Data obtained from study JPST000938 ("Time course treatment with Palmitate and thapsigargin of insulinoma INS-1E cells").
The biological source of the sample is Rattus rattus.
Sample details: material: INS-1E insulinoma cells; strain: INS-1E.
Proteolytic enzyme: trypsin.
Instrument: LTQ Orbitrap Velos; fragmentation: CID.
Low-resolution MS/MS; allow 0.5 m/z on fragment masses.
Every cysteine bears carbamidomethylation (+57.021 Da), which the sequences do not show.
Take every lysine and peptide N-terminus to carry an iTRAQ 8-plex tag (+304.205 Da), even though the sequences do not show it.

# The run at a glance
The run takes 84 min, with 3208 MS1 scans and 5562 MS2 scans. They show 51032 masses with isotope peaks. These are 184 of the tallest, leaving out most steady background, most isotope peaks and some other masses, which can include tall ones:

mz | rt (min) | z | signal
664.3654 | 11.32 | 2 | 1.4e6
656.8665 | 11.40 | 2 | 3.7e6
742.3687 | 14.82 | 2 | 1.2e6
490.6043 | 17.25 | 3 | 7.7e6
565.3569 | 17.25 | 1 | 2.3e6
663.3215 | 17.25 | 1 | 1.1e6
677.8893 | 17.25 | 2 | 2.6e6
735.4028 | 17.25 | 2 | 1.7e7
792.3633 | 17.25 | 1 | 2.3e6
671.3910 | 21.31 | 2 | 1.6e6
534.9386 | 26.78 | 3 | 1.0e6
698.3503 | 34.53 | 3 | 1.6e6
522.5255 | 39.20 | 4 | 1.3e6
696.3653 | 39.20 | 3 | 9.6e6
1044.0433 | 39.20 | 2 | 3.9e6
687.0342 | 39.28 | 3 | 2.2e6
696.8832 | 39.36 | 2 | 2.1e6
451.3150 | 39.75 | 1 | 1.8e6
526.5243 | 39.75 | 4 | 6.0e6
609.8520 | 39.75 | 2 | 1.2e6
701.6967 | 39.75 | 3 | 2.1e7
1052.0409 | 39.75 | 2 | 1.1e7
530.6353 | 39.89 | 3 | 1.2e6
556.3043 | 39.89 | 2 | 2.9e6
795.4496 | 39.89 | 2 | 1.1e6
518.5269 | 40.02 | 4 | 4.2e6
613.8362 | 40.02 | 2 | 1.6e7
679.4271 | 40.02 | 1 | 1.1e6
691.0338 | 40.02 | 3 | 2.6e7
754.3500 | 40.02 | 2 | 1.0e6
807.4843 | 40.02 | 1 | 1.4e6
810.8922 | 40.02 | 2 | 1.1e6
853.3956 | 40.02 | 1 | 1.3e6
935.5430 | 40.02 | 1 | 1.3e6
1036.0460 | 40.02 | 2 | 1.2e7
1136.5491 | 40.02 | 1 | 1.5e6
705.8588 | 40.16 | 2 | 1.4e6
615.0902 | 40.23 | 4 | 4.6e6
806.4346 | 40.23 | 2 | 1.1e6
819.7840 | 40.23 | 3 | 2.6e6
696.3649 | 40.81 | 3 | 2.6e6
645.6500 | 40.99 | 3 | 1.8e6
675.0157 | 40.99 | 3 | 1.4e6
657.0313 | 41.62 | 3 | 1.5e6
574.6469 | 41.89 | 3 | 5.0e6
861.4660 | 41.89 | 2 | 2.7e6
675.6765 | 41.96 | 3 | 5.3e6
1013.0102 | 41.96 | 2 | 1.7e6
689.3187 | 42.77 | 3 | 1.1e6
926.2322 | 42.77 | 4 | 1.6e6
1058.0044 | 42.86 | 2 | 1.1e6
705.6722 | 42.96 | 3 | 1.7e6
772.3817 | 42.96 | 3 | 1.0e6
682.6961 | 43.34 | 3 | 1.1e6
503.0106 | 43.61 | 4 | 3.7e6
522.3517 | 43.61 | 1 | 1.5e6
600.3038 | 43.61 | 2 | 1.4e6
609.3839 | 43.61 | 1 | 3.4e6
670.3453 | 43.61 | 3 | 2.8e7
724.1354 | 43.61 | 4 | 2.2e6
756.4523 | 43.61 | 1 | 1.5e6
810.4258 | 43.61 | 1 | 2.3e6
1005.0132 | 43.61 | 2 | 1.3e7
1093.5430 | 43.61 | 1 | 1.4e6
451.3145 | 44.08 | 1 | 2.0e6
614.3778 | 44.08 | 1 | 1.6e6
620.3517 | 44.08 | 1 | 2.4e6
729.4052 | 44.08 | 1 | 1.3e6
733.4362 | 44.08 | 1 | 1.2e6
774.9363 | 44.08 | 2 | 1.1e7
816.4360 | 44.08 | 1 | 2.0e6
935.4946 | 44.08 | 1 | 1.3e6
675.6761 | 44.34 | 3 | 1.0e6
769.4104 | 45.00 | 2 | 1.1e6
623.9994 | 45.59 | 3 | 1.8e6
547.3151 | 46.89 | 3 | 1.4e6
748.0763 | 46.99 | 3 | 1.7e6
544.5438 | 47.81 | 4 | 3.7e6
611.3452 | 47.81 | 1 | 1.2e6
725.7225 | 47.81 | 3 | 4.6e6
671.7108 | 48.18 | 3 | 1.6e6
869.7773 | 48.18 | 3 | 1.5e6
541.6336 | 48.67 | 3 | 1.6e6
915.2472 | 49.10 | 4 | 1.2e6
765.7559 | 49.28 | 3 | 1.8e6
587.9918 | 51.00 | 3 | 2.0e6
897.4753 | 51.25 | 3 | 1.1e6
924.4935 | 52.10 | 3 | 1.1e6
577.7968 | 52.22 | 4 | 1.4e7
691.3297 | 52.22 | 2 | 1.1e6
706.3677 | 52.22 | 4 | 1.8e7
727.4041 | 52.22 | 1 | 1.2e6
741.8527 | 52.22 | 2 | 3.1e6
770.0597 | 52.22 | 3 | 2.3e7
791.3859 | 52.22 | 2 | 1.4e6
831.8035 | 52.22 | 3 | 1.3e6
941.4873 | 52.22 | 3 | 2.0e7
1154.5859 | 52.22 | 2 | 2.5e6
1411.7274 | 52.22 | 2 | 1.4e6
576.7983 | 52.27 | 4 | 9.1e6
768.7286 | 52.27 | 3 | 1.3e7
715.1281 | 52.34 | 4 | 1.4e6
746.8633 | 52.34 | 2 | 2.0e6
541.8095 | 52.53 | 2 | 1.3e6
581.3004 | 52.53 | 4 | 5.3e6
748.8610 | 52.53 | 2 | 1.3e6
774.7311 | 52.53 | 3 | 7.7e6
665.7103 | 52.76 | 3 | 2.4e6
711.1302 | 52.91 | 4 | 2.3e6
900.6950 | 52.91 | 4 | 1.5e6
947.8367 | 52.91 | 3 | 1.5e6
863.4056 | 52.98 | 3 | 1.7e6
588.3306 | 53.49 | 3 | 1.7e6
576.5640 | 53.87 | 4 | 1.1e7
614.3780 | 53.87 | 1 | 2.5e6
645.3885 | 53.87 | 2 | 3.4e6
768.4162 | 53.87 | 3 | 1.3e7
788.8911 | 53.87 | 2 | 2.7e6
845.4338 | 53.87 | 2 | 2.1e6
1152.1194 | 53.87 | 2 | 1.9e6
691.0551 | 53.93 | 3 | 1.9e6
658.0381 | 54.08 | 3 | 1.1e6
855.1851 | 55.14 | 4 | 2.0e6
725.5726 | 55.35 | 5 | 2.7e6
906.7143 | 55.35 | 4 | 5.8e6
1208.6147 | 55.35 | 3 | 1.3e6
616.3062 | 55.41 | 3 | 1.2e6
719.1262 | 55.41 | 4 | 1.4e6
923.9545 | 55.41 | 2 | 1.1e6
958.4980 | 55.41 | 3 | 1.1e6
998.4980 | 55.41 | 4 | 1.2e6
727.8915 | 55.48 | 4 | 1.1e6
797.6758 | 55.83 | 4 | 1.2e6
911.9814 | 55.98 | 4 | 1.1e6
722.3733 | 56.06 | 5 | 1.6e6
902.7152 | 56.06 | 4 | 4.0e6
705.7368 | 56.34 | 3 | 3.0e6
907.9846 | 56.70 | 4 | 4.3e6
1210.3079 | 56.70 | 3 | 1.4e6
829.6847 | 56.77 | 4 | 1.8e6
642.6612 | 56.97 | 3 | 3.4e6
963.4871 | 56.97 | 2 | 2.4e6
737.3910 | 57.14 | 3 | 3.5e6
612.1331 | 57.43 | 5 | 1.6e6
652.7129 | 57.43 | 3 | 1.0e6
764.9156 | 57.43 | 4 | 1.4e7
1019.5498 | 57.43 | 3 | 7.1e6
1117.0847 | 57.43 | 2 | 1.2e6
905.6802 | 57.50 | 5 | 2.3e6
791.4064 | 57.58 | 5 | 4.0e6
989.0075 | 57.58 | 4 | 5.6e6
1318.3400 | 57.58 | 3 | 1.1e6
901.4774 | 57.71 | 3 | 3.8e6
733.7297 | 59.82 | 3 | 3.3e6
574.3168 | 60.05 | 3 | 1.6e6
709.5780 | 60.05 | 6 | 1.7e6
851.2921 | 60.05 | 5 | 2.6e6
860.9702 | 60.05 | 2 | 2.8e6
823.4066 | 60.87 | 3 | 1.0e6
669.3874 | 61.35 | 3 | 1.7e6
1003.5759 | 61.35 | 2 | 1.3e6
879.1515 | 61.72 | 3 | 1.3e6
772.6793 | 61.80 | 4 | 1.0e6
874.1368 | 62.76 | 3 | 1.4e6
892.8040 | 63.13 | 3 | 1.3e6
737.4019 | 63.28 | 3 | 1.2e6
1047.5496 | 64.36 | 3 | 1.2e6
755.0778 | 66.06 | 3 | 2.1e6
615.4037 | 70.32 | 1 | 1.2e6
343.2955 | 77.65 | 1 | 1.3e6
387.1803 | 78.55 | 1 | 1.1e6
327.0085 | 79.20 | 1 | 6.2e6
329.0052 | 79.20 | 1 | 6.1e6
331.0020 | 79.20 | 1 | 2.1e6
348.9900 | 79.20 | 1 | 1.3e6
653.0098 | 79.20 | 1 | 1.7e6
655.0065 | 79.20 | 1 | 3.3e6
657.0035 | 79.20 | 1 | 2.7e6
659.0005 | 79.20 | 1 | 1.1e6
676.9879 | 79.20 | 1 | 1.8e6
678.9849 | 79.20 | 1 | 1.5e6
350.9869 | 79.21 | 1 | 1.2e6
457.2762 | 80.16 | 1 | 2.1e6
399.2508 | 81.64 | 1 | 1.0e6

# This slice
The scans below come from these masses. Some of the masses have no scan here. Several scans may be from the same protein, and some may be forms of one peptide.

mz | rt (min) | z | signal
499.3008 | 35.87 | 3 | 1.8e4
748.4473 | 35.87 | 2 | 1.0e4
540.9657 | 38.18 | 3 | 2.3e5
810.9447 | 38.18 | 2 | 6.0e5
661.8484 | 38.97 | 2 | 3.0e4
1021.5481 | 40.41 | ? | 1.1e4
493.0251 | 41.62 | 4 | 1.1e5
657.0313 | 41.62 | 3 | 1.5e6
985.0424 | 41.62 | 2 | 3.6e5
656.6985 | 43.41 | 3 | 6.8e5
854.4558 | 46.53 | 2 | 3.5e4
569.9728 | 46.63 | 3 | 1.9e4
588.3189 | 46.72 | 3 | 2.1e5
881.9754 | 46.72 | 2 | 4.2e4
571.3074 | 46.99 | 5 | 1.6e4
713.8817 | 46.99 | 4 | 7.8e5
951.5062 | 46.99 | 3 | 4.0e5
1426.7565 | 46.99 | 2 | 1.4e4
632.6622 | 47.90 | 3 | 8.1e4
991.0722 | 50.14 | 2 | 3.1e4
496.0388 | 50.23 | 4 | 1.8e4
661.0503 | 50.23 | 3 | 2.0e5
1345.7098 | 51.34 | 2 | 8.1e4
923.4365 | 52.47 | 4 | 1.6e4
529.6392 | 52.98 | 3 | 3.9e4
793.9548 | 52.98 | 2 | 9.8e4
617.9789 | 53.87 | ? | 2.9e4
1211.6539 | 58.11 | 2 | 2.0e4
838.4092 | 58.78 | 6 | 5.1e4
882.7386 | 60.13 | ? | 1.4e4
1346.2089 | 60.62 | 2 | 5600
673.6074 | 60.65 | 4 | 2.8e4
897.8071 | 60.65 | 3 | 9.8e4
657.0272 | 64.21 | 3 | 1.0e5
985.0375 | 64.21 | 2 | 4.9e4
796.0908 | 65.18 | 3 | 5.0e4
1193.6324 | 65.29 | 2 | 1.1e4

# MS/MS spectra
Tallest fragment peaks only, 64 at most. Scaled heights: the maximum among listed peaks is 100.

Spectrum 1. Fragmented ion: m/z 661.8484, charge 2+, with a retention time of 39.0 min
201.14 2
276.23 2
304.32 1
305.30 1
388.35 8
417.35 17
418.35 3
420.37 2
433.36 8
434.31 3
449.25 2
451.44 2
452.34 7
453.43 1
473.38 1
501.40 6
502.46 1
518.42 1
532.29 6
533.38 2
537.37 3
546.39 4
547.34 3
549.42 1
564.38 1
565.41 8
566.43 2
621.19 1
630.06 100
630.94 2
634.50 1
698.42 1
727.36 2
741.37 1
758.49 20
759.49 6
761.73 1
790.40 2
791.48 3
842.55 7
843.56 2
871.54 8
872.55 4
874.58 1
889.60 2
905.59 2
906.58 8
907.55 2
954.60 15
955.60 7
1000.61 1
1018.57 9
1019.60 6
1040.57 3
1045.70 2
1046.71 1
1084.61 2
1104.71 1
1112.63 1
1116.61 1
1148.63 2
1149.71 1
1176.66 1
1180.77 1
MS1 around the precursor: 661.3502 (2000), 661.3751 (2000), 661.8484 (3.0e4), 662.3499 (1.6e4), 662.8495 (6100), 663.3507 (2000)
Match: M[Oxidation]IPEDLER
Confidence: 99%
Protein: Cysteine sulfinic acid decarboxylase (Csad, Q64611, Rattus norvegicus)
Matched peaks: y3 = 417.35, y3+i = 418.35, b1 = 452.34, b1+i = 453.43, y4 = 532.29, y4+i = 533.38, a2 = 537.37, b2 = 565.41, b2+i = 566.43, y6 = 758.49, y6+i = 759.49, b4 = 791.48, y7 = 871.54, y7+i = 872.55, b5 = 906.58, b5+i = 907.55, b6 = 1019.60

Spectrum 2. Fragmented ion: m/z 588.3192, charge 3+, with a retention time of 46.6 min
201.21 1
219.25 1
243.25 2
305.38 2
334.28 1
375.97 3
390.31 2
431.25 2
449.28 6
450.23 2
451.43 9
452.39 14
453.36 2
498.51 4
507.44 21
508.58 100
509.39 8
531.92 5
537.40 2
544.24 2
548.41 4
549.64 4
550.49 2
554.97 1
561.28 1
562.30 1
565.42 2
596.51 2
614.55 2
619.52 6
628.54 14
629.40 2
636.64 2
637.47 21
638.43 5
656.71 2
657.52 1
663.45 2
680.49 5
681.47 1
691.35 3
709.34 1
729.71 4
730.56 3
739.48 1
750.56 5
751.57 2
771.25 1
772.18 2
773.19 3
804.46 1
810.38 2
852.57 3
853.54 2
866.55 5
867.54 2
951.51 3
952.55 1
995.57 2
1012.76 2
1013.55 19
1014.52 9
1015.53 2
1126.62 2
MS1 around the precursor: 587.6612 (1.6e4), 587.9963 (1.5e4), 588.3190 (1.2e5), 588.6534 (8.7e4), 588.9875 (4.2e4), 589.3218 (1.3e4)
Match: FIDGEM[Oxidation]LEGK
Confidence: 99%
Protein: Histone-lysine N-methyltransferase SETD7 (Setd7, A0A8I6A0F7, Rattus norvegicus)
Matched peaks: y4²⁺ = 375.97, y5²⁺ = 449.28, y1 = 451.43, b1 = 452.39, b1+i = 453.36, b6-H2O²⁺ = 498.51, b6²⁺ = 507.44, y2 = 508.58, y2+i = 509.39, a2 = 537.40, b8²⁺ = 628.54, y3 = 637.47, y3+i = 638.43, b3 = 680.49, b3+i = 681.47, y4 = 750.56, y4+i = 751.57, b5 = 866.55, b5+i = 867.54, b6-H2O = 995.57, b6 = 1013.55, b6+i = 1014.52, b7 = 1126.62

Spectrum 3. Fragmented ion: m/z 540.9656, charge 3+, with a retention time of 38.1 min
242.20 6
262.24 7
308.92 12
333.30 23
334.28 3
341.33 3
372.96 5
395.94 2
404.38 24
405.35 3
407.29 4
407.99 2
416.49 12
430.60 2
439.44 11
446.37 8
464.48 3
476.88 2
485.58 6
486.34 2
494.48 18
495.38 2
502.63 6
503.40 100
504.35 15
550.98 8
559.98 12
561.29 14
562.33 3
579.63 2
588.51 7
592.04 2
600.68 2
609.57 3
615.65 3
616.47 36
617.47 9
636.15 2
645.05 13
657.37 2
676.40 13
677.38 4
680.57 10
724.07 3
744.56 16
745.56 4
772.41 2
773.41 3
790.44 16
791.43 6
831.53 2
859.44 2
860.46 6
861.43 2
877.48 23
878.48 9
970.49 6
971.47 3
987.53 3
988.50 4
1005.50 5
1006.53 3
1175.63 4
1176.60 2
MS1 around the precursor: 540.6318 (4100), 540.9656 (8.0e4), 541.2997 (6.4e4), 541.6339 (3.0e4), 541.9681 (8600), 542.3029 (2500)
Match: VVIQSNDDIASR
Confidence: 99%
Protein: ubiquitinyl hydrolase 1 (Usp9x, A0A0G2K2C7, Rattus norvegicus)
Matched peaks: y2 = 262.24, b3²⁺ = 308.92, y3 = 333.30, y7²⁺ = 395.94, b1 = 404.38, b1+i = 405.35, b5²⁺ = 416.49, y8²⁺ = 439.44, y4 = 446.37, b6-H2O²⁺ = 464.48, y9-H2O²⁺ = 494.48, b2 or y9²⁺ = 503.40, y10²⁺ = 559.98, y5 = 561.29, y5+i = 562.33, y11²⁺ = 609.57, b3 = 616.47, b3+i = 617.47, b9²⁺ = 645.05, y6 = 676.40, y6+i = 677.38, b10²⁺ = 680.57, b11²⁺ = 724.07, b4 = 744.56, b4+i = 745.56, y7-NH3 = 773.41, y7 = 790.44, y7+i = 791.43, b5 = 831.53, y8-NH3 = 860.46, y8-NH3+i = 861.43, y8 = 877.48, y8+i = 878.48, y9-H2O = 987.53, y9-NH3 = 988.50, y9 = 1005.50, y9+i = 1006.53, b8 = 1175.63, b8+i = 1176.60

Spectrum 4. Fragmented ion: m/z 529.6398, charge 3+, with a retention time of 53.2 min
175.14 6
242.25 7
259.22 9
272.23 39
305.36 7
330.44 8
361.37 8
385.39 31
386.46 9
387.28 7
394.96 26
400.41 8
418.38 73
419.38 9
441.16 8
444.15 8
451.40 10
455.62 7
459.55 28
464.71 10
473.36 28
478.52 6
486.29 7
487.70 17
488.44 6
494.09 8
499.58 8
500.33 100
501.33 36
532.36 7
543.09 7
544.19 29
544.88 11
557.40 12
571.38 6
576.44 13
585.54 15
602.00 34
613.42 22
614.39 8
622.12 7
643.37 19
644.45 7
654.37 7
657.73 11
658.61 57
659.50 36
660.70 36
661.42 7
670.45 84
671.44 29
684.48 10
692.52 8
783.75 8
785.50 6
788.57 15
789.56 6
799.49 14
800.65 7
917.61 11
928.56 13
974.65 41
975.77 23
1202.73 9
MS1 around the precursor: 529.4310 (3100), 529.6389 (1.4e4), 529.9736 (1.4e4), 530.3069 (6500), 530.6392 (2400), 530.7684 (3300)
Match: ILQEEGIDLPR
Confidence: 99%
Protein: Inositol hexakisphosphate and diphosphoinositol-pentakisphosphate kinase 1 (Ppip5k1, P0C644, Rattus norvegicus)
Matched peaks: y1 = 175.14, y2 = 272.23, y3 = 385.39, y3+i = 386.46, b4²⁺ = 394.96, y7²⁺ = 400.41, b1 = 418.38, b1+i = 419.38, b5²⁺ = 459.55, y8²⁺ = 464.71, b6²⁺ = 487.70, y4 = 500.33, y4+i = 501.33, b7²⁺ = 544.19, y10-H2O²⁺ = 576.44, y10²⁺ = 585.54, b8²⁺ = 602.00, y5 = 613.42, y5+i = 614.39, b9²⁺ = 658.61, y6 = 670.45, y6+i = 671.44, b4 = 788.57, b4+i = 789.56, y7 = 799.49, y7+i = 800.65, b5 = 917.61, y8 = 928.56, b6 = 974.65, b6+i = 975.77, b8 = 1202.73

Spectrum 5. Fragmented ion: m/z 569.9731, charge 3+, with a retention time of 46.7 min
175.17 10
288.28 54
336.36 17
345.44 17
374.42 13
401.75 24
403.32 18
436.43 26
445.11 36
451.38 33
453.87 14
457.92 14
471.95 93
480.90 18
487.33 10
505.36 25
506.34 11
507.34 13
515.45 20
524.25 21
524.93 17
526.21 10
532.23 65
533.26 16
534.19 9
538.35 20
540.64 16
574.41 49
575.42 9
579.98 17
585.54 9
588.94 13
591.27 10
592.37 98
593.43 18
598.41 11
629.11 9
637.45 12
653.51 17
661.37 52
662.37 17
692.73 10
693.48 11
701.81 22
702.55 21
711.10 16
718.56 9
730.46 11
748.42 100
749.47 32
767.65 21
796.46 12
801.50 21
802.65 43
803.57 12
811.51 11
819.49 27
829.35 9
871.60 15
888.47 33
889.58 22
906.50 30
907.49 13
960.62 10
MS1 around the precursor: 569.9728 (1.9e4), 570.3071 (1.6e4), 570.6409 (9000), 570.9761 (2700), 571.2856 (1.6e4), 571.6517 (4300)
Match: SLSPLSASEEDLR
Confidence: 99%
Protein: PWWP domain-containing DNA repair factor 3A (Pwwp3a, B1H224, Rattus norvegicus)
Matched peaks: y1 = 175.17, y2 = 288.28, y3 = 403.32, b6-H2O²⁺ = 436.43, y8²⁺ = 453.87, b7-H2O²⁺ = 471.95, b7²⁺ = 480.90, b2-H2O = 487.33, b2 = 505.36, b2+i = 506.34, y4 = 532.23, y4+i = 533.26, b3-H2O = 574.41, b3-H2O+i = 575.42, b9-H2O²⁺ = 579.98, b9²⁺ = 588.94, b3 = 592.37, b3+i = 593.43, b10²⁺ = 653.51, y5 = 661.37, y5+i = 662.37, b11²⁺ = 711.10, y6 = 748.42, y6+i = 749.47, b12²⁺ = 767.65, b5 = 802.65, b5+i = 803.57, y7 = 819.49, b6-H2O = 871.60, y8 = 906.50, y8+i = 907.49, b7 = 960.62

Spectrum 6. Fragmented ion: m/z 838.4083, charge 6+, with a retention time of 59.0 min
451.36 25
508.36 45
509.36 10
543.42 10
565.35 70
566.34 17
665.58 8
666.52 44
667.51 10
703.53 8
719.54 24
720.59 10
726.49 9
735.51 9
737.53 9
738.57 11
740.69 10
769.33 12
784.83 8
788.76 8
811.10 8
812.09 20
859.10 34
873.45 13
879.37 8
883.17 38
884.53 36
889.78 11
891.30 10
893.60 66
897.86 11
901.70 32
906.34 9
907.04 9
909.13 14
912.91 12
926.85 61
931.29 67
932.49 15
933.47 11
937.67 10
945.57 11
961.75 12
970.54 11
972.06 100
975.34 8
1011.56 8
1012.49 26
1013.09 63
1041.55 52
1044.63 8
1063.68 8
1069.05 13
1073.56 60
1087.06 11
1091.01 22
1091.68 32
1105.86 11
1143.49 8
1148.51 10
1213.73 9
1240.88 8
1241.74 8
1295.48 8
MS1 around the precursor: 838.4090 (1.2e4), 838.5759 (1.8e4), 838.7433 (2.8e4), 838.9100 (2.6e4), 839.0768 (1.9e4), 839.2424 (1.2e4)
Match: FW[Dioxidation]EVISDEHGIDPTGTYHGDSDLQLDRISVYYNEATGGK
Confidence: 80%
Protein: Tubulin beta-5 chain (Tubb5, P69897, Rattus norvegicus), if the peptide is right
Matched peaks: y1 = 451.36, y2 = 508.36, y2+i = 509.36, y3 = 565.35, y3+i = 566.34, y4 = 666.52, y4+i = 667.51, y10²⁺ = 703.53, y5-H2O = 719.54, y5-H2O+i = 720.59, y5 = 737.53, b9²⁺ = 740.69, y19³⁺ = 812.09, b12²⁺ = 883.17, b5 = 1011.56, b24³⁺ = 1013.09, y8 = 1143.49, b7 = 1213.73, b30³⁺ = 1240.88

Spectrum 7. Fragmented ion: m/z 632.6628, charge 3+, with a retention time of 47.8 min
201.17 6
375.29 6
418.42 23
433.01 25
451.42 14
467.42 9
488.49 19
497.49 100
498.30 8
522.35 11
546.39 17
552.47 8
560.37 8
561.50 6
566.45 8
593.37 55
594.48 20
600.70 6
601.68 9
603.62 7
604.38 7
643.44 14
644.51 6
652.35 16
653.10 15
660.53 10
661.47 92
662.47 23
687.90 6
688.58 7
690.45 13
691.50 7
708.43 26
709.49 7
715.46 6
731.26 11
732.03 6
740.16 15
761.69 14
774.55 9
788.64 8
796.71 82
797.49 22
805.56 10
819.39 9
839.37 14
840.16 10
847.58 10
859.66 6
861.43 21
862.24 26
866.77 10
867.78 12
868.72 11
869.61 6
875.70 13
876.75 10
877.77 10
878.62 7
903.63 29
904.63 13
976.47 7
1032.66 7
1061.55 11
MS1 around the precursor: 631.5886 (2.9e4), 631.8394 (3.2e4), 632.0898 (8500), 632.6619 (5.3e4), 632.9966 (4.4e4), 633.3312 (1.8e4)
Match: LQDLEERDAFAER
Confidence: 99%
Protein: Pre-mRNA-splicing factor ATP-dependent RNA helicase DHX16 (Dhx16, A0A9K3Y7B8, Rattus norvegicus)
Matched peaks: y3 = 375.29, b1 = 418.42, y7²⁺ = 433.01, y8-H2O²⁺ = 488.49, y8²⁺ = 497.49, y4 = 522.35, b2 = 546.39, y5 = 593.37, y5+i = 594.48, b3-H2O or b8-H2O²⁺ = 643.44, b8²⁺ = 652.35, b3 = 661.47, b3+i = 662.47, b9²⁺ = 687.90, y6 = 708.43, y6+i = 709.49, y12²⁺ = 740.16, b10²⁺ = 761.69, b4 = 774.55, b11²⁺ = 796.71, b12²⁺ = 861.43, b5 = 903.63, b5+i = 904.63, b6 = 1032.66

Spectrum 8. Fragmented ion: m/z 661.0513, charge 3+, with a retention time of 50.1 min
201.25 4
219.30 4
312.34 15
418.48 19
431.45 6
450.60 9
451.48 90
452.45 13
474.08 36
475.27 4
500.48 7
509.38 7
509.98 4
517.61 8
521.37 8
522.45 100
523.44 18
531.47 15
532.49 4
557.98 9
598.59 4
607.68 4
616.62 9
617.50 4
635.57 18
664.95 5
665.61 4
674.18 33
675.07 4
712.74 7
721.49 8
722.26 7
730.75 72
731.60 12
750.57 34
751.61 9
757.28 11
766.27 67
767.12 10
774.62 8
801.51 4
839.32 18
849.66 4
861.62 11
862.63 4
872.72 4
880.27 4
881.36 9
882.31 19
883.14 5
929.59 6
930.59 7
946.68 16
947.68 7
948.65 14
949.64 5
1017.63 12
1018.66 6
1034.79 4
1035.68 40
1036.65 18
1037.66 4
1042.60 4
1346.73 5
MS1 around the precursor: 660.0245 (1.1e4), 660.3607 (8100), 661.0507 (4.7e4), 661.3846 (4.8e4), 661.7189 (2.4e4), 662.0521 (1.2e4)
Match: LLQDSSSPVDLAK
Confidence: 99%
Protein: Nuclear receptor coactivator 2 (Ncoa2, Q9WUI9, Rattus norvegicus)
Matched peaks: b1 = 418.48, y1 = 451.48, y1+i = 452.45, y6²⁺ = 474.08, y7²⁺ = 517.61, y2 = 522.45, y2+i = 523.44, b2 = 531.47, b2+i = 532.49, b8-H2O²⁺ = 557.98, b9²⁺ = 616.62, y3 = 635.57, b10-H2O²⁺ = 664.95, b10²⁺ = 674.18, b11-H2O²⁺ = 721.49, b11²⁺ = 730.75, y4 = 750.57, y4+i = 751.61, b12-H2O²⁺ = 757.28, b12²⁺ = 766.27, b4 = 774.62, y5 = 849.66, b5 = 861.62, b5+i = 862.63, b6-H2O = 930.59, y6 = 946.68, y6+i = 947.68, b6 = 948.65, b6+i = 949.64, b7-H2O = 1017.63, b7 = 1035.68, b7+i = 1036.65, b10 = 1346.73

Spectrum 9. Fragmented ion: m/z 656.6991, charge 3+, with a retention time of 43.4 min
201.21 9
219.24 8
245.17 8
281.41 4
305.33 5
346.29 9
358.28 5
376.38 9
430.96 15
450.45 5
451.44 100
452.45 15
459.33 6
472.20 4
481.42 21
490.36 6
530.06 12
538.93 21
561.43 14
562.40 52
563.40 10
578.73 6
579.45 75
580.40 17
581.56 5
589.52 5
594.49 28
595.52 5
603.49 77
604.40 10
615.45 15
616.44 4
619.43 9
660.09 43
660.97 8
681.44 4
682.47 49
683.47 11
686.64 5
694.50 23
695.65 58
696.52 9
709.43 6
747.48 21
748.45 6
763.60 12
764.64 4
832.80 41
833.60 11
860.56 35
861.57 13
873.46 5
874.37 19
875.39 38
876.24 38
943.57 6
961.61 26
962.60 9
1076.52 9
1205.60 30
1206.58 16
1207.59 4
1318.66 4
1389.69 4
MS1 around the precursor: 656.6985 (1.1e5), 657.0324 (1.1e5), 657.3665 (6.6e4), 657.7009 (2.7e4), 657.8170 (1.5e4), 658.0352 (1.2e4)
Match: ANEQLTDELAQK
Confidence: 99%
Protein: Kinesin heavy chain isoform 5C (Kif5c, P56536, Rattus norvegicus)
Matched peaks: b1 = 376.38, b5²⁺ = 430.96, y1 = 451.44, y1+i = 452.45, b6²⁺ = 481.42, b2 = 490.36, b7-H2O²⁺ = 530.06, b7²⁺ = 538.93, y2-H2O = 561.43, y2-NH3 = 562.40, y2-NH3+i = 563.40, y2 = 579.45, y2+i = 580.40, b8-H2O²⁺ = 594.49, b8²⁺ = 603.49, b3 = 619.43, b9²⁺ = 660.09, b10-H2O²⁺ = 686.64, b10²⁺ = 695.65, b4 = 747.48, b4+i = 748.45, y4 = 763.60, y4+i = 764.64, b5 = 860.56, b5+i = 861.57, b6-H2O = 943.57, b6 = 961.61, b6+i = 962.60, b7 = 1076.52, b8 = 1205.60, b8+i = 1206.58, b9 = 1318.66, b10 = 1389.69

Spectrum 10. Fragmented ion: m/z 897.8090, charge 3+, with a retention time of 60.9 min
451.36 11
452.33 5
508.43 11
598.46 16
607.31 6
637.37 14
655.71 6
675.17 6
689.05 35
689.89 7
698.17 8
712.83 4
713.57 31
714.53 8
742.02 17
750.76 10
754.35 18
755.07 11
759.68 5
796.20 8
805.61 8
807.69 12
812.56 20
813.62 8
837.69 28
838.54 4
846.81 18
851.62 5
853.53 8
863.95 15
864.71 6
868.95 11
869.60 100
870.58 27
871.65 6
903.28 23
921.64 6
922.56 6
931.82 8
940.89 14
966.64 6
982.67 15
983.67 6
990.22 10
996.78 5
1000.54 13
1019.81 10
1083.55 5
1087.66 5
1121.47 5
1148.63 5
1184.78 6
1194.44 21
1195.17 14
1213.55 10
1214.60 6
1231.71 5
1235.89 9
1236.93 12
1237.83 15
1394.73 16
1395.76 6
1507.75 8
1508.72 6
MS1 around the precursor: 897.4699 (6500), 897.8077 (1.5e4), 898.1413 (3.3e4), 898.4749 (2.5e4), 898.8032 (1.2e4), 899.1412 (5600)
Match: FADNTFSGSYITTIGVDFK
Confidence: 99%
Protein: Ras-related protein Rab-35 (Rab35, Q5U316, Rattus norvegicus)
Matched peaks: y1 = 451.36, y2 = 598.46, b10-H2O²⁺ = 689.05, b10²⁺ = 698.17, y3 = 713.57, y3+i = 714.53, b11²⁺ = 754.35, b12-H2O²⁺ = 796.20, y4 = 812.56, y4+i = 813.62, y13-H2O²⁺ = 837.69, y13²⁺ or b13-H2O²⁺ = 846.81, y5-H2O = 851.62, b5 = 853.53, y5 = 869.60, y5+i = 870.58, b14-H2O²⁺ = 903.28, b15²⁺ = 940.89, y6 = 982.67, y6+i = 983.67, b16²⁺ = 990.22, b6 = 1000.54, y7 = 1083.55, b7 = 1087.66, y8 = 1184.78, b9 = 1231.71, b10 = 1394.73, b10+i = 1395.76, b11 = 1507.75, b11+i = 1508.72

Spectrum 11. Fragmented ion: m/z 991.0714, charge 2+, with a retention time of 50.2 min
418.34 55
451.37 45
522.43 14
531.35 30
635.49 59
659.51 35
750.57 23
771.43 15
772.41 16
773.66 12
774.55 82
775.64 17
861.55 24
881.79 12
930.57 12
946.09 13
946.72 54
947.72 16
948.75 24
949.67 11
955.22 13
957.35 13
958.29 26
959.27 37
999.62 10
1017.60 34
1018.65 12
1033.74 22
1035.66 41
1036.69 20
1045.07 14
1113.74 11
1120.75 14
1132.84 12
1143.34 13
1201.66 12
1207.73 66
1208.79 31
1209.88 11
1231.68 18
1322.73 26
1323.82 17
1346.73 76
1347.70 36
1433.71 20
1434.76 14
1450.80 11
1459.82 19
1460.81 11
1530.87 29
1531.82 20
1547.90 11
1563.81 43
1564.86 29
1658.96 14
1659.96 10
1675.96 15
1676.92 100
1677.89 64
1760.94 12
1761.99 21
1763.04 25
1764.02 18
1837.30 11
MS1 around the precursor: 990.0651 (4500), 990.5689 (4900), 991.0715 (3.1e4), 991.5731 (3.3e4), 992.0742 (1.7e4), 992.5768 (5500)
Same neutral mass as scan 8, in a different charge state and at about the same time. Shared peaks include that scan's b5, b7, b10, y1, y2, y3, y4 and y6.
Match: LLQDSSSPVDLAK
Confidence: 99%
Protein: Nuclear receptor coactivator 2 (Ncoa2, Q9WUI9, Rattus norvegicus)
Matched peaks: b1 = 418.34, y1 = 451.37, y2 = 522.43, b2 = 531.35, y3 = 635.49, b3 = 659.51, y4 = 750.57, y12-H2O²⁺ = 773.66, b4 = 774.55, b4+i = 775.64, b5 = 861.55, b6-H2O = 930.57, y6 = 946.72, y6+i = 947.72, b7-H2O = 1017.60, b7-H2O+i = 1018.65, y7 = 1033.74, b7 = 1035.66, b7+i = 1036.69, y8 = 1120.75, y9 = 1207.73, y9+i = 1208.79, b9 = 1231.68, y10 = 1322.73, y10+i = 1323.82, b10 = 1346.73, b10+i = 1347.70, y11 = 1450.80, b11 = 1459.82, b11+i = 1460.81, b12 = 1530.87, b12+i = 1531.82, y12 = 1563.81, y12+i = 1564.86

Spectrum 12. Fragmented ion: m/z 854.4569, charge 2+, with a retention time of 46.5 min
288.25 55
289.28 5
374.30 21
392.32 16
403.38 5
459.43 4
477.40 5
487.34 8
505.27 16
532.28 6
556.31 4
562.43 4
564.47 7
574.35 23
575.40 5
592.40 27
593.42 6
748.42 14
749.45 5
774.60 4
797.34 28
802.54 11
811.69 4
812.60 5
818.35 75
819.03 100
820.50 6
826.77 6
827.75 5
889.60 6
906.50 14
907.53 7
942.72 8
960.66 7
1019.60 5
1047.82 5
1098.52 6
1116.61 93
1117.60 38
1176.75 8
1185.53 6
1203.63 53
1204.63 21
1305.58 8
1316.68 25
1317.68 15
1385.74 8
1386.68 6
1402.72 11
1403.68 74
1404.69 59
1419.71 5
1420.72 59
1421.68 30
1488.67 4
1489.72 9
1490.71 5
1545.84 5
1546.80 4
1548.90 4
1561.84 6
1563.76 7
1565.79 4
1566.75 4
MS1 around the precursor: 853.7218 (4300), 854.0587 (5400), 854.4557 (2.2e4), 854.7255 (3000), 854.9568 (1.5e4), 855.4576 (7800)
Same neutral mass as scan 5, at another charge and at about the same time. Recurring here: scan 5's b3, b5, b7, y2, y3, y4, y6 and y8.
Match: SLSPLSASEEDLR
Confidence: 99%
Protein: PWWP domain-containing DNA repair factor 3A (Pwwp3a, B1H224, Rattus norvegicus)
Matched peaks: y2 = 288.25, b1 = 392.32, y3 = 403.38, a2 = 477.40, b2-H2O = 487.34, b2 = 505.27, y4 = 532.28, a3 = 564.47, b3-H2O = 574.35, b3 = 592.40, b3+i = 593.42, y6 = 748.42, y6+i = 749.45, a5 = 774.60, b5 = 802.54, b6 = 889.60, y8 = 906.50, y8+i = 907.53, b7-H2O = 942.72, b7 = 960.66, y10-H2O = 1098.52, y10 = 1116.61, y10+i = 1117.60, b9 = 1176.75, y11-H2O = 1185.53, y11 = 1203.63, y11+i = 1204.63, b10 = 1305.58, y12 = 1316.68, y12+i = 1317.68, b11-H2O = 1402.72, b11 = 1420.72, b11+i = 1421.68

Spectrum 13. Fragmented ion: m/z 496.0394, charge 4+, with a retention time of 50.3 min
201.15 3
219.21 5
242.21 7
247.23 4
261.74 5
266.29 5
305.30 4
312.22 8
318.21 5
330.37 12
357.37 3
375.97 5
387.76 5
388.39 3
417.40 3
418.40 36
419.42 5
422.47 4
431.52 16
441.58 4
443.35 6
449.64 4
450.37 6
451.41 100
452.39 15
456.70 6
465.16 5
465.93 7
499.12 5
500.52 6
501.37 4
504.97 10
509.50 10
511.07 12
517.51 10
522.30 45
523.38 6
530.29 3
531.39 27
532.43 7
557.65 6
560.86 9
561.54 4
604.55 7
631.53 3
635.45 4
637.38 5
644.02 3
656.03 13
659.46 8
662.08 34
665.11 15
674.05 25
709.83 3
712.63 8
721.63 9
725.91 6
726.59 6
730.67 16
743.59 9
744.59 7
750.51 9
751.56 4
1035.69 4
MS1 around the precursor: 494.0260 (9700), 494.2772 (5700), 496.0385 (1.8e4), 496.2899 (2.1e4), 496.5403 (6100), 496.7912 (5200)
Same neutral mass as scan 11, at another charge and at about the same time. Shared peaks include scan 11's b1, b2, b3, b7, y1, y2, y3 and y4.
Match: LLQDSSSPVDLAK
Confidence: 99%
Protein: Nuclear receptor coactivator 2 (Ncoa2, Q9WUI9, Rattus norvegicus)
Matched peaks: y2²⁺ = 261.74, y3²⁺ = 318.21, b3²⁺ = 330.37, b1 = 418.40, b1+i = 419.42, b5²⁺ = 431.52, y1 = 451.41, y1+i = 452.39, b7-H2O²⁺ = 509.50, y7²⁺ = 517.51, y2 = 522.30, y2+i = 523.38, b2 = 531.39, b2+i = 532.43, y8²⁺ = 560.86, y9²⁺ = 604.55, a3 = 631.53, y3 = 635.45, b3 = 659.46, y10²⁺ = 662.08, b10-H2O²⁺ = 665.11, b10²⁺ = 674.05, b11-H2O²⁺ = 721.63, y11²⁺ = 725.91, b11²⁺ = 730.67, y4 = 750.51, y4+i = 751.56, b7 = 1035.69

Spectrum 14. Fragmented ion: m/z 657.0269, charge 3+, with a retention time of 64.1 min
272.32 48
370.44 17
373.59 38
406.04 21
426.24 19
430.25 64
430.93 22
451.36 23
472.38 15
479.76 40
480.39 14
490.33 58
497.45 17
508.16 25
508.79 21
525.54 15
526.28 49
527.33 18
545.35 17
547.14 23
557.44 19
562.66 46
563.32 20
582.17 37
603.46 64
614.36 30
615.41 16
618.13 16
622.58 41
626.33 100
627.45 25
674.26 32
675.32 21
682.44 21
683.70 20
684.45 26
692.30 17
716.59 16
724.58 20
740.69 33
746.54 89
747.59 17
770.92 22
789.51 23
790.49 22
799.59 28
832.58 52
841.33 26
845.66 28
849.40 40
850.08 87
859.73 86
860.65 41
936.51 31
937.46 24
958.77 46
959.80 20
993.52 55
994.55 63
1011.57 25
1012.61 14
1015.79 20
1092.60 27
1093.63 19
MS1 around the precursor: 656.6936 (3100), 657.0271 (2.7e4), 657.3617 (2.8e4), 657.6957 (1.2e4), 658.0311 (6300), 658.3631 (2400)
Match: GISALIVGFDFDGTPR
Confidence: 99%
Protein: Proteasome subunit alpha type-7 (Psma7, P48004, Rattus norvegicus)
Matched peaks: y2 = 272.32, y3 = 373.59, y4 = 430.25, b8²⁺ = 508.79, y5 = 545.35, b3 = 562.66, b9²⁺ = 582.17, y6 = 692.30, b5 = 746.54, b5+i = 747.59, b12²⁺ = 770.92, y7-H2O = 789.51, b14²⁺ = 849.40, b6 = 859.73, b6+i = 860.65, b7 = 958.77, b7+i = 959.80, y9 = 1011.57, y9+i = 1012.61, b8 = 1015.79

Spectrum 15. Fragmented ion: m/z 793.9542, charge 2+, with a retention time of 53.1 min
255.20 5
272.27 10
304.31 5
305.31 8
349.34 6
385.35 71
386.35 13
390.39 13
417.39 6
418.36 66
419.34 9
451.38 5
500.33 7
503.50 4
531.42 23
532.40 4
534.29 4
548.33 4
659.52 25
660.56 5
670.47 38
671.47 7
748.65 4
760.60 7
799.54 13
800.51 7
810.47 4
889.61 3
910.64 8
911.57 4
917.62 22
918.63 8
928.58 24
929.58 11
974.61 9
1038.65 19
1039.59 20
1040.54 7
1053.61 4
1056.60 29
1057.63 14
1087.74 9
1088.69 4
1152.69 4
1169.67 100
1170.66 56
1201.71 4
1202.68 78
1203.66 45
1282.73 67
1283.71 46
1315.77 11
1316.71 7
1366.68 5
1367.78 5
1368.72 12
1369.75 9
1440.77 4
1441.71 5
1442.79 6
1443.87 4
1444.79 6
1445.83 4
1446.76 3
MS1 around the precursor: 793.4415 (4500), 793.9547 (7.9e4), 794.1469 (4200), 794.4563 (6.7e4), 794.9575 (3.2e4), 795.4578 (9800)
The same neutral mass as scan 4, in a different charge state and at about the same time. Shared peaks include that scan's b6, b8, y2, y3, y4, y6, y7 and y8.
Match: ILQEEGIDLPR
Confidence: 99%
Protein: Inositol hexakisphosphate and diphosphoinositol-pentakisphosphate kinase 1 (Ppip5k1, P0C644, Rattus norvegicus)
Matched peaks: y2-NH3 = 255.20, y2 = 272.27, y3 = 385.35, y3+i = 386.35, a1 = 390.39, b1 = 418.36, b1+i = 419.34, y4 = 500.33, a2 = 503.50, b2 = 531.42, b2+i = 532.40, b3 = 659.52, b3+i = 660.56, y6 = 670.47, y6+i = 671.47, a4 = 760.60, y7 = 799.54, y7+i = 800.51, a5 = 889.61, b5 = 917.62, b5+i = 918.63, y8 = 928.58, y8+i = 929.58, b6 = 974.61, y9-H2O = 1038.65, y9-NH3 = 1039.59, y9-NH3+i = 1040.54, y9 = 1056.60, y9+i = 1057.63, b7 = 1087.74, b7+i = 1088.69, y10-NH3 = 1152.69, y10 = 1169.67, y10+i = 1170.66, b8 = 1202.68, b8+i = 1203.66, b9 = 1315.77, b9+i = 1316.71

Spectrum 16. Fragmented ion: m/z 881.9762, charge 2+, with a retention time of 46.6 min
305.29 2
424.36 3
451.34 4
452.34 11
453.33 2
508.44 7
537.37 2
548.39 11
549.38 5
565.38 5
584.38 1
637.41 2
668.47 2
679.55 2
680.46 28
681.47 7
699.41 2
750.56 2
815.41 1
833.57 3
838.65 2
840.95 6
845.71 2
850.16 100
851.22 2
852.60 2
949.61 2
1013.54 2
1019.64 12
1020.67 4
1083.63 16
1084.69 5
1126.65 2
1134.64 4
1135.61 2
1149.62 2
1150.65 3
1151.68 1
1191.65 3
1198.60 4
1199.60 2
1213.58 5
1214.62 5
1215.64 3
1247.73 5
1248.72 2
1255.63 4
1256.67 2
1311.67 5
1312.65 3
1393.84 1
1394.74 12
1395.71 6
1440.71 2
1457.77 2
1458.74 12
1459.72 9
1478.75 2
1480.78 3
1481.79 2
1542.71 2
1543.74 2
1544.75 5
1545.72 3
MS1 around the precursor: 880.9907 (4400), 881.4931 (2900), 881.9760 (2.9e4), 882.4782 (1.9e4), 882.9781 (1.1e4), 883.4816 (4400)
Same neutral mass as scan 2, in a different charge state and at about the same time. Recurring here: that scan's b1, b3, b6, b7, y1, y2, y3 and y4.
Match: FIDGEM[Oxidation]LEGK
Confidence: 99%
Protein: Histone-lysine N-methyltransferase SETD7 (Setd7, A0A8I6A0F7, Rattus norvegicus)
Matched peaks: a1 = 424.36, y1 = 451.34, b1 = 452.34, b1+i = 453.33, y2 = 508.44, a2 = 537.37, b2-NH3 = 548.39, b2-NH3+i = 549.38, b2 = 565.38, y3 = 637.41, b3 = 680.46, b3+i = 681.47, y4 = 750.56, b6 = 1013.54, y7 = 1083.63, y7+i = 1084.69, b7 = 1126.65, y8 = 1198.60, y8+i = 1199.60, b8 = 1255.63, b8+i = 1256.67, y9 = 1311.67, b9 = 1312.65

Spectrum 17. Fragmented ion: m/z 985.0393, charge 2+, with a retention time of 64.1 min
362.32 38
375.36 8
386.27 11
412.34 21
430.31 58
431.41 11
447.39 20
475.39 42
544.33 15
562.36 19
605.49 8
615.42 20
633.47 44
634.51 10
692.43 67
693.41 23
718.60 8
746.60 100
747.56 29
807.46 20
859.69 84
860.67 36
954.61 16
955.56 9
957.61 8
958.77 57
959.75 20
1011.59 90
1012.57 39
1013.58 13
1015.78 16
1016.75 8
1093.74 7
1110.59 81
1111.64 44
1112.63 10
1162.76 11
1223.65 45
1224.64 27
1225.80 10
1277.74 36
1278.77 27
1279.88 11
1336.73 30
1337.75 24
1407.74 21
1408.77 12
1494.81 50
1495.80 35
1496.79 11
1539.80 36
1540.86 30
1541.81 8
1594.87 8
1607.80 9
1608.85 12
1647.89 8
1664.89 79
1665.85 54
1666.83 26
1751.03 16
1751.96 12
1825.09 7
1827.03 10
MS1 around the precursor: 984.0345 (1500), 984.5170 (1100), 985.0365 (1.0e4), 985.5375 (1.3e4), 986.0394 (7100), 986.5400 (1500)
The same neutral mass as scan 14, in a different charge state and at about the same time. The peaks in common include that scan's b3, b5, b6, b7, b8, y4, y6 and y9.
Match: GISALIVGFDFDGTPR
Confidence: 99%
Protein: Proteasome subunit alpha type-7 (Psma7, P48004, Rattus norvegicus)
Matched peaks: b1 = 362.32, y4-H2O = 412.34, y4 = 430.31, y4+i = 431.41, a2 = 447.39, b2 = 475.39, b3-H2O = 544.33, b3 = 562.36, a4 = 605.49, b4-H2O = 615.42, b4 = 633.47, b4+i = 634.51, y6 = 692.43, y6+i = 693.41, a5 = 718.60, b5 = 746.60, b5+i = 747.56, y7 = 807.46, b6 = 859.69, b6+i = 860.67, y8 = 954.61, y8+i = 955.56, b7 = 958.77, b7+i = 959.75, y9 = 1011.59, y9+i = 1012.57, b8 = 1015.78, b8+i = 1016.75, y10-NH3 = 1093.74, y10 = 1110.59, y10+i = 1111.64, b9 = 1162.76, y11 = 1223.65, y11+i = 1224.64, b10 = 1277.74, b10+i = 1278.77, y12 = 1336.73, y12+i = 1337.75, y13 = 1407.74, y13+i = 1408.77, y14 = 1494.81, y14+i = 1495.80, b12 = 1539.80, b12+i = 1540.86, y15 = 1607.80

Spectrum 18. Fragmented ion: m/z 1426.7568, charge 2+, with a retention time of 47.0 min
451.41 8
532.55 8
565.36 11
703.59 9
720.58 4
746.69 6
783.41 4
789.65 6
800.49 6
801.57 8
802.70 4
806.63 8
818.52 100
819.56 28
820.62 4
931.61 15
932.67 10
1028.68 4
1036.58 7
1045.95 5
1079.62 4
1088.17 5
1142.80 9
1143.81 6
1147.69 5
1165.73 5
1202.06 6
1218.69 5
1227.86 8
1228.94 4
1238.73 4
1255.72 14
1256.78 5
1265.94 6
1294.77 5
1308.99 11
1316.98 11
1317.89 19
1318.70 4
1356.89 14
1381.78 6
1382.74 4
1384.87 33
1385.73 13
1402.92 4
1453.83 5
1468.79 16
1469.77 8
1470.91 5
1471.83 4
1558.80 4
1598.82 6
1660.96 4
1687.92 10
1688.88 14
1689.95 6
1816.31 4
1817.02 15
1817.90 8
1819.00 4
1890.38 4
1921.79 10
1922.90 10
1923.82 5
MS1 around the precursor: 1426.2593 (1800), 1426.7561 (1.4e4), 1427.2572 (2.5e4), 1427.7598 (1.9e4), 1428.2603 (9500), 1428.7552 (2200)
Match: IREDLPNLESSEETEQINK
Confidence: 99%
Protein: Vacuolar protein sorting-associated protein 35 (Vps35, A0A8I6AI89, Rattus norvegicus)
Matched peaks: y1 = 451.41, y2 = 565.36, b3 = 703.59, y4-NH3 = 789.65, b4-H2O = 800.49, b4-NH3 = 801.57, b4-NH3+i = 802.70, y4 = 806.63, b4 = 818.52, b4+i = 819.56, b5 = 931.61, b5+i = 932.67, b6 = 1028.68, y6 = 1036.58, b7 = 1142.80, b7+i = 1143.81, y7-H2O = 1147.69, y7 = 1165.73, a8 = 1227.86, b8-NH3 = 1238.73, b8 = 1255.72, b8+i = 1256.78, y8 = 1294.77, a9 = 1356.89, y9 = 1381.78, y9+i = 1382.74, b9 = 1384.87, b9+i = 1385.73, b10-H2O = 1453.83, y10 = 1468.79, y10+i = 1469.77, b11 = 1558.80, b12 = 1687.92, b13 = 1817.02, b13+i = 1817.90, y14 = 1921.79, y14+i = 1922.90

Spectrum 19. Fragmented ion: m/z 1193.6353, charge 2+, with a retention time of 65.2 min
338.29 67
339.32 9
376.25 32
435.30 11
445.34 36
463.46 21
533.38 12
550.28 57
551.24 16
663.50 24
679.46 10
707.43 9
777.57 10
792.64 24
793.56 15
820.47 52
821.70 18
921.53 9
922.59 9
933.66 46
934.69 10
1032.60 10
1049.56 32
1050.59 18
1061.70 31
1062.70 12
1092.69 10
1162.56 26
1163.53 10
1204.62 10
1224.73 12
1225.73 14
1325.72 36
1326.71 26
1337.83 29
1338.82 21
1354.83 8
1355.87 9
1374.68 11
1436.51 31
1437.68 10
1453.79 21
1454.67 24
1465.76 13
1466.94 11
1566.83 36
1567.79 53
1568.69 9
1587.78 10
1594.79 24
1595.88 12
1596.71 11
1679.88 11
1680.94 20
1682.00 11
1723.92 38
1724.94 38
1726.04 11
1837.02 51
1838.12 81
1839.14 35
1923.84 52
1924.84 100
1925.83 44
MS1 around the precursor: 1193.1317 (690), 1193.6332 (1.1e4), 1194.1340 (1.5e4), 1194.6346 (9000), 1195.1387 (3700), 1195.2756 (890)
Match: ASPFLLQYIQEEIPDYR
Confidence: 99%
Protein: Phosphoribosyl pyrophosphate synthase-associated protein 2 (Prpsap2, O08618, Rattus norvegicus)
Matched peaks: y2 = 338.29, b1 = 376.25, a2 = 435.30, b2-H2O = 445.34, b2 = 463.46, y4 = 550.28, y4+i = 551.24, y5 or y10²⁺ = 663.50, a4 = 679.46, b4 = 707.43, b5 = 820.47, y7 = 921.53, b6 = 933.66, b6+i = 934.69, y8 = 1049.56, y8+i = 1050.59, b7 = 1061.70, b7+i = 1062.70, y9 = 1162.56, y9+i = 1163.53, b8 = 1224.73, y10 = 1325.72, y10+i = 1326.71, b9 = 1337.83, b9+i = 1338.82, y11 = 1453.79, b10 = 1465.76, b10+i = 1466.94, y12 = 1566.83, b11 = 1594.79, b11+i = 1595.88, y13 = 1679.88, b12 = 1723.92, b12+i = 1724.94, b13 = 1837.02, y15 = 1923.84

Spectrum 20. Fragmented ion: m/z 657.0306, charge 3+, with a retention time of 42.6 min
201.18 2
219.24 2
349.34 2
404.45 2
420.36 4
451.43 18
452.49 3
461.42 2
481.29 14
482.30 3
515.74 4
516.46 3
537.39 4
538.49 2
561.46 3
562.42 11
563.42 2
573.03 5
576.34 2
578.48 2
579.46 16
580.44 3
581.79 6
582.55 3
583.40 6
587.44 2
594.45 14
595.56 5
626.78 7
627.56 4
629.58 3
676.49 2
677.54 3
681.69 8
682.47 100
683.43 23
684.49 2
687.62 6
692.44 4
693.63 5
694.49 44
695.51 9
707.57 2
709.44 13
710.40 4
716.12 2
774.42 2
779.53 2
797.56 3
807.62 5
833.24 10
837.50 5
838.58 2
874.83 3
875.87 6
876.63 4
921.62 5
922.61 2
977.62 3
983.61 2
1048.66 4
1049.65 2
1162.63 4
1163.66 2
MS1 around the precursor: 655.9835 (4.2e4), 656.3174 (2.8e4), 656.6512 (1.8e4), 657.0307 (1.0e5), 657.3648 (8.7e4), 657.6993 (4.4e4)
Match: DYVPPTANLDQK
Confidence: 99%
Protein: Staphylococcal nuclease domain-containing protein 1 (Snd1, Q66X93, Rattus norvegicus)
Matched peaks: b1 = 420.36, y1 = 451.43, y1+i = 452.49, y5²⁺ = 461.42, y2-H2O = 561.46, y2-NH3 = 562.42, y2-NH3+i = 563.42, y2 = 579.46, y2+i = 580.44, b2 = 583.40, y3-H2O = 676.49, b3 = 682.47, b3+i = 683.43, y3 = 694.49, y3+i = 695.51, b4 = 779.53, y4 = 807.62, y5 = 921.62, y5+i = 922.61, b6 = 977.62, b7 = 1048.66, b7+i = 1049.65, b8 = 1162.63, b8+i = 1163.66

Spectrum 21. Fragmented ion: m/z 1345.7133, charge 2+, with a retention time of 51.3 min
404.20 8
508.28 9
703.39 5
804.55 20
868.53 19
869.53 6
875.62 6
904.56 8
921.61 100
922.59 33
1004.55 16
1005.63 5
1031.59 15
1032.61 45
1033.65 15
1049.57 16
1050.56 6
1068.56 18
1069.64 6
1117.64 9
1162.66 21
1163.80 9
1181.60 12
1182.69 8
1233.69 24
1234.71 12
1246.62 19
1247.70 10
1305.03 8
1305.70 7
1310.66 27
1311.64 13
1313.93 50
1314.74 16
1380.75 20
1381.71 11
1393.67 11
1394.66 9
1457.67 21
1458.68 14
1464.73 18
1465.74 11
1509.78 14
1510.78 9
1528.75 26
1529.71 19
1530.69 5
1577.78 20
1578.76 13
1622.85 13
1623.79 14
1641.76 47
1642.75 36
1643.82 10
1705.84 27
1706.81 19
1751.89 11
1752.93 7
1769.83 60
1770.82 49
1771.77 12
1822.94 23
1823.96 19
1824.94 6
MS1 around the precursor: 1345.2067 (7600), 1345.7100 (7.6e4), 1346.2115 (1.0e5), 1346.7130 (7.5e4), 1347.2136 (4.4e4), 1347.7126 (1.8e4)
Match: VTTM[Oxidation]DAELEFAIQPNTTGK
Confidence: 99%
Protein: Ezrin (Ezr, P31977, Rattus norvegicus) (or a close relative)
Matched peaks: b1 = 404.20, y2 = 508.28, b5 = 868.53, b5+i = 869.53, y6-NH3 = 904.56, y6 = 921.61, y6+i = 922.59, y7-H2O = 1031.59, y7-NH3 = 1032.61, y7-NH3+i = 1033.65, y7 = 1049.57, b7 = 1068.56, b7+i = 1069.64, y8 = 1162.66, y8+i = 1163.80, b8 = 1181.60, b8+i = 1182.69, y9 = 1233.69, y9+i = 1234.71, b9 = 1310.66, b9+i = 1311.64, y10 = 1380.75, y10+i = 1381.71, b10 = 1457.67, b10+i = 1458.68, y11 = 1509.78, y11+i = 1510.78, b11 = 1528.75, b11+i = 1529.71, y12 = 1622.85, b12-H2O = 1623.79, b12 = 1641.76, b12+i = 1642.75, y13 or b13-H2O = 1751.89, b13 = 1769.83, b13+i = 1770.82, y14 = 1822.94, y14+i = 1823.96

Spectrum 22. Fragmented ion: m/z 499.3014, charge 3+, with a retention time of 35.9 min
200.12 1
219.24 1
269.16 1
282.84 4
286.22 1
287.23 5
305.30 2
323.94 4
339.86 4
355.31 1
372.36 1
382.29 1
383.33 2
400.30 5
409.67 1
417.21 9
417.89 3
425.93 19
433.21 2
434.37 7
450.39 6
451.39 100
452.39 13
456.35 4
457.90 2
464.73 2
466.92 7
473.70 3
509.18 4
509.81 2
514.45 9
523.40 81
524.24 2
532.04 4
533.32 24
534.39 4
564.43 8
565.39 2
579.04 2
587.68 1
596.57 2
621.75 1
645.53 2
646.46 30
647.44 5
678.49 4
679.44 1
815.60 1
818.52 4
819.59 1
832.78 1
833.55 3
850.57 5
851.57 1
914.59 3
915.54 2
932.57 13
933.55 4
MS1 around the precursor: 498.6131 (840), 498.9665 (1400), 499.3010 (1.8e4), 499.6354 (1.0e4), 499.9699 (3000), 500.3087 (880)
Match: EVIN[Deamidated]GNIK
Confidence: 95%
Protein: Eukaryotic translation initiation factor 3 subunit G (Eif3g, Q5RK09, Rattus norvegicus)
Matched peaks: y2²⁺ = 282.84, y3²⁺ = 339.86, y5-NH3²⁺ or y5-H2O²⁺ = 417.21, y5²⁺ = 425.93, y1 = 451.39, y1+i = 452.39, b6-H2O²⁺ = 457.90, b6²⁺ = 466.92, b7-H2O²⁺ = 514.45, b7²⁺ = 523.40, y7²⁺ = 532.04, b2 = 533.32, b2+i = 534.39, y2 = 564.43, y2+i = 565.39, b3 = 646.46, b3+i = 647.44, y3 = 678.49, y3+i = 679.44, b5 = 818.52, b5+i = 819.59, y5-NH3 = 833.55, y5 = 850.57, y5+i = 851.57, b6-H2O = 914.59, b6 = 932.57, b6+i = 933.55

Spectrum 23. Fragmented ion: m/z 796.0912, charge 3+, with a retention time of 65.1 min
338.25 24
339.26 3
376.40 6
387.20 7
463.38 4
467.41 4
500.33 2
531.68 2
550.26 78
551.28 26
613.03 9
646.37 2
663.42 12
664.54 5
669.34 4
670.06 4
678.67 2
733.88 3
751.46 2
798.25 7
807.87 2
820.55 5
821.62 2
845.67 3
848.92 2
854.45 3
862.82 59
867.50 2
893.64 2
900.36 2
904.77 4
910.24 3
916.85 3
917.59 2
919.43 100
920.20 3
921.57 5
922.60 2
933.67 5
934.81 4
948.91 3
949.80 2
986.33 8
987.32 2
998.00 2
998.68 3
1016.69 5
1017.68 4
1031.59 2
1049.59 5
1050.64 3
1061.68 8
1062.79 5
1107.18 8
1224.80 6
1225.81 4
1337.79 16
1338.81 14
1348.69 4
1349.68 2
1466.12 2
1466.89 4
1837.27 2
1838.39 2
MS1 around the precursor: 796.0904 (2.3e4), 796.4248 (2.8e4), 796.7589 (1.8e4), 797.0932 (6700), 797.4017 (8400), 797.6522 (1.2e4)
The same neutral mass as scan 19, in a different charge state and at about the same time. Recurring here: scan 19's b6, b7, b8, b9, y2, y4, y7 and y8.
Match: ASPFLLQYIQEEIPDYR
Confidence: 99%
Protein: Phosphoribosyl pyrophosphate synthase-associated protein 2 (Prpsap2, O08618, Rattus norvegicus)
Matched peaks: y2 = 338.25, b1 = 376.40, b2 = 463.38, y4 = 550.26, y4+i = 551.28, b8²⁺ = 613.03, y5 = 663.42, y5+i = 664.54, b11²⁺ = 798.25, b5 = 820.55, b5+i = 821.62, b12²⁺ = 862.82, b13-H2O²⁺ = 910.24, b13²⁺ = 919.43, y7 = 921.57, y7+i = 922.60, b6 = 933.67, y8 = 1049.59, y8+i = 1050.64, b7 = 1061.68, b7+i = 1062.79, b8 = 1224.80, b8+i = 1225.81, b9 = 1337.79, b9+i = 1338.81

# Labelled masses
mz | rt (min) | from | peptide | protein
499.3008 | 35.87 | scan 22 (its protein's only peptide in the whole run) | EVIN[Deamidated]GNIK | Eif3g (rests on one peptide)
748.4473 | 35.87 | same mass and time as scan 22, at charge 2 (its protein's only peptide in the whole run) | EVIN[Deamidated]GNIK | Eif3g (rests on one peptide)
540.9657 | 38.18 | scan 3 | VVIQSNDDIASR | Usp9x
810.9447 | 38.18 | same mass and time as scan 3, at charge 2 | VVIQSNDDIASR | Usp9x
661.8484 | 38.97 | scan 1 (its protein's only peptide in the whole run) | M[Oxidation]IPEDLER | Csad (rests on one peptide)
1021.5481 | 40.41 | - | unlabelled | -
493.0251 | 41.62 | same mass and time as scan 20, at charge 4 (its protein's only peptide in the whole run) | DYVPPTANLDQK | Snd1 (rests on one peptide)
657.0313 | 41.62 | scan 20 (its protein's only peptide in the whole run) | DYVPPTANLDQK | Snd1 (rests on one peptide)
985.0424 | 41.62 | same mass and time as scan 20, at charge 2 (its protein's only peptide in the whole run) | DYVPPTANLDQK | Snd1 (rests on one peptide)
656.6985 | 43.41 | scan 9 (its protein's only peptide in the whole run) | ANEQLTDELAQK | Kif5c (rests on one peptide)
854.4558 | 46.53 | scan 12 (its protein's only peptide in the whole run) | SLSPLSASEEDLR | Pwwp3a (rests on one peptide)
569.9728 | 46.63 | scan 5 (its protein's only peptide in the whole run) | SLSPLSASEEDLR | Pwwp3a (rests on one peptide)
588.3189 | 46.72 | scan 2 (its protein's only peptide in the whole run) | FIDGEM[Oxidation]LEGK | Setd7 (rests on one peptide)
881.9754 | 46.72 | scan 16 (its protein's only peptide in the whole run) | FIDGEM[Oxidation]LEGK | Setd7 (rests on one peptide)
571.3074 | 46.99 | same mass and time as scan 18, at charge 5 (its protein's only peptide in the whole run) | IREDLPNLESSEETEQINK | Vps35 (rests on one peptide)
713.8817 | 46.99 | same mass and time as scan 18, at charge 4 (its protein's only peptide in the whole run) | IREDLPNLESSEETEQINK | Vps35 (rests on one peptide)
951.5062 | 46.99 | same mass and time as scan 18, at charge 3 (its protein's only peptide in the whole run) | IREDLPNLESSEETEQINK | Vps35 (rests on one peptide)
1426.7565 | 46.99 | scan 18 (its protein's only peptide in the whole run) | IREDLPNLESSEETEQINK | Vps35 (rests on one peptide)
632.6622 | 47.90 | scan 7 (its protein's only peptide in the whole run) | LQDLEERDAFAER | Dhx16 (rests on one peptide)
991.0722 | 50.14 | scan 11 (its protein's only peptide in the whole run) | LLQDSSSPVDLAK | Ncoa2 (rests on one peptide)
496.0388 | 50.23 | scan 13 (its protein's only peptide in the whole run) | LLQDSSSPVDLAK | Ncoa2 (rests on one peptide)
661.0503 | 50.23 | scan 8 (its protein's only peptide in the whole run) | LLQDSSSPVDLAK | Ncoa2 (rests on one peptide)
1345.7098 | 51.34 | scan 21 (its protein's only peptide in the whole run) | VTTM[Oxidation]DAELEFAIQPNTTGK | Ezr (or a close relative) (rests on one peptide)
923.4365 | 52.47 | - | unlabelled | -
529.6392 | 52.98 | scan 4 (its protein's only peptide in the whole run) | ILQEEGIDLPR | Ppip5k1 (rests on one peptide)
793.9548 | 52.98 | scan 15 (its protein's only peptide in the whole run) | ILQEEGIDLPR | Ppip5k1 (rests on one peptide)
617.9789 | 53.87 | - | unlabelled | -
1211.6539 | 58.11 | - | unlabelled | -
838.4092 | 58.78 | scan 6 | FW[Dioxidation]EVISDEHGIDPTGTYHGDSDLQLDRISVYYNEATGGK (uncertain) | Tubb5, if the peptide is right
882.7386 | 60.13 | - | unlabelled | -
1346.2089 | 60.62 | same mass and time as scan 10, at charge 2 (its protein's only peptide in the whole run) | FADNTFSGSYITTIGVDFK | Rab35 (rests on one peptide)
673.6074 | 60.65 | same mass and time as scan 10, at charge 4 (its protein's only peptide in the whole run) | FADNTFSGSYITTIGVDFK | Rab35 (rests on one peptide)
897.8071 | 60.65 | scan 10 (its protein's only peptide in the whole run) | FADNTFSGSYITTIGVDFK | Rab35 (rests on one peptide)
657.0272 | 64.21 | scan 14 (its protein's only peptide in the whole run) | GISALIVGFDFDGTPR | Psma7 (rests on one peptide)
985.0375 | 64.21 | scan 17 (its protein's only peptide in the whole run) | GISALIVGFDFDGTPR | Psma7 (rests on one peptide)
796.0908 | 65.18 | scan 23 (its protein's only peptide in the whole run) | ASPFLLQYIQEEIPDYR | Prpsap2 (rests on one peptide)
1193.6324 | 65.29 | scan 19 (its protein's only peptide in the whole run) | ASPFLLQYIQEEIPDYR | Prpsap2 (rests on one peptide)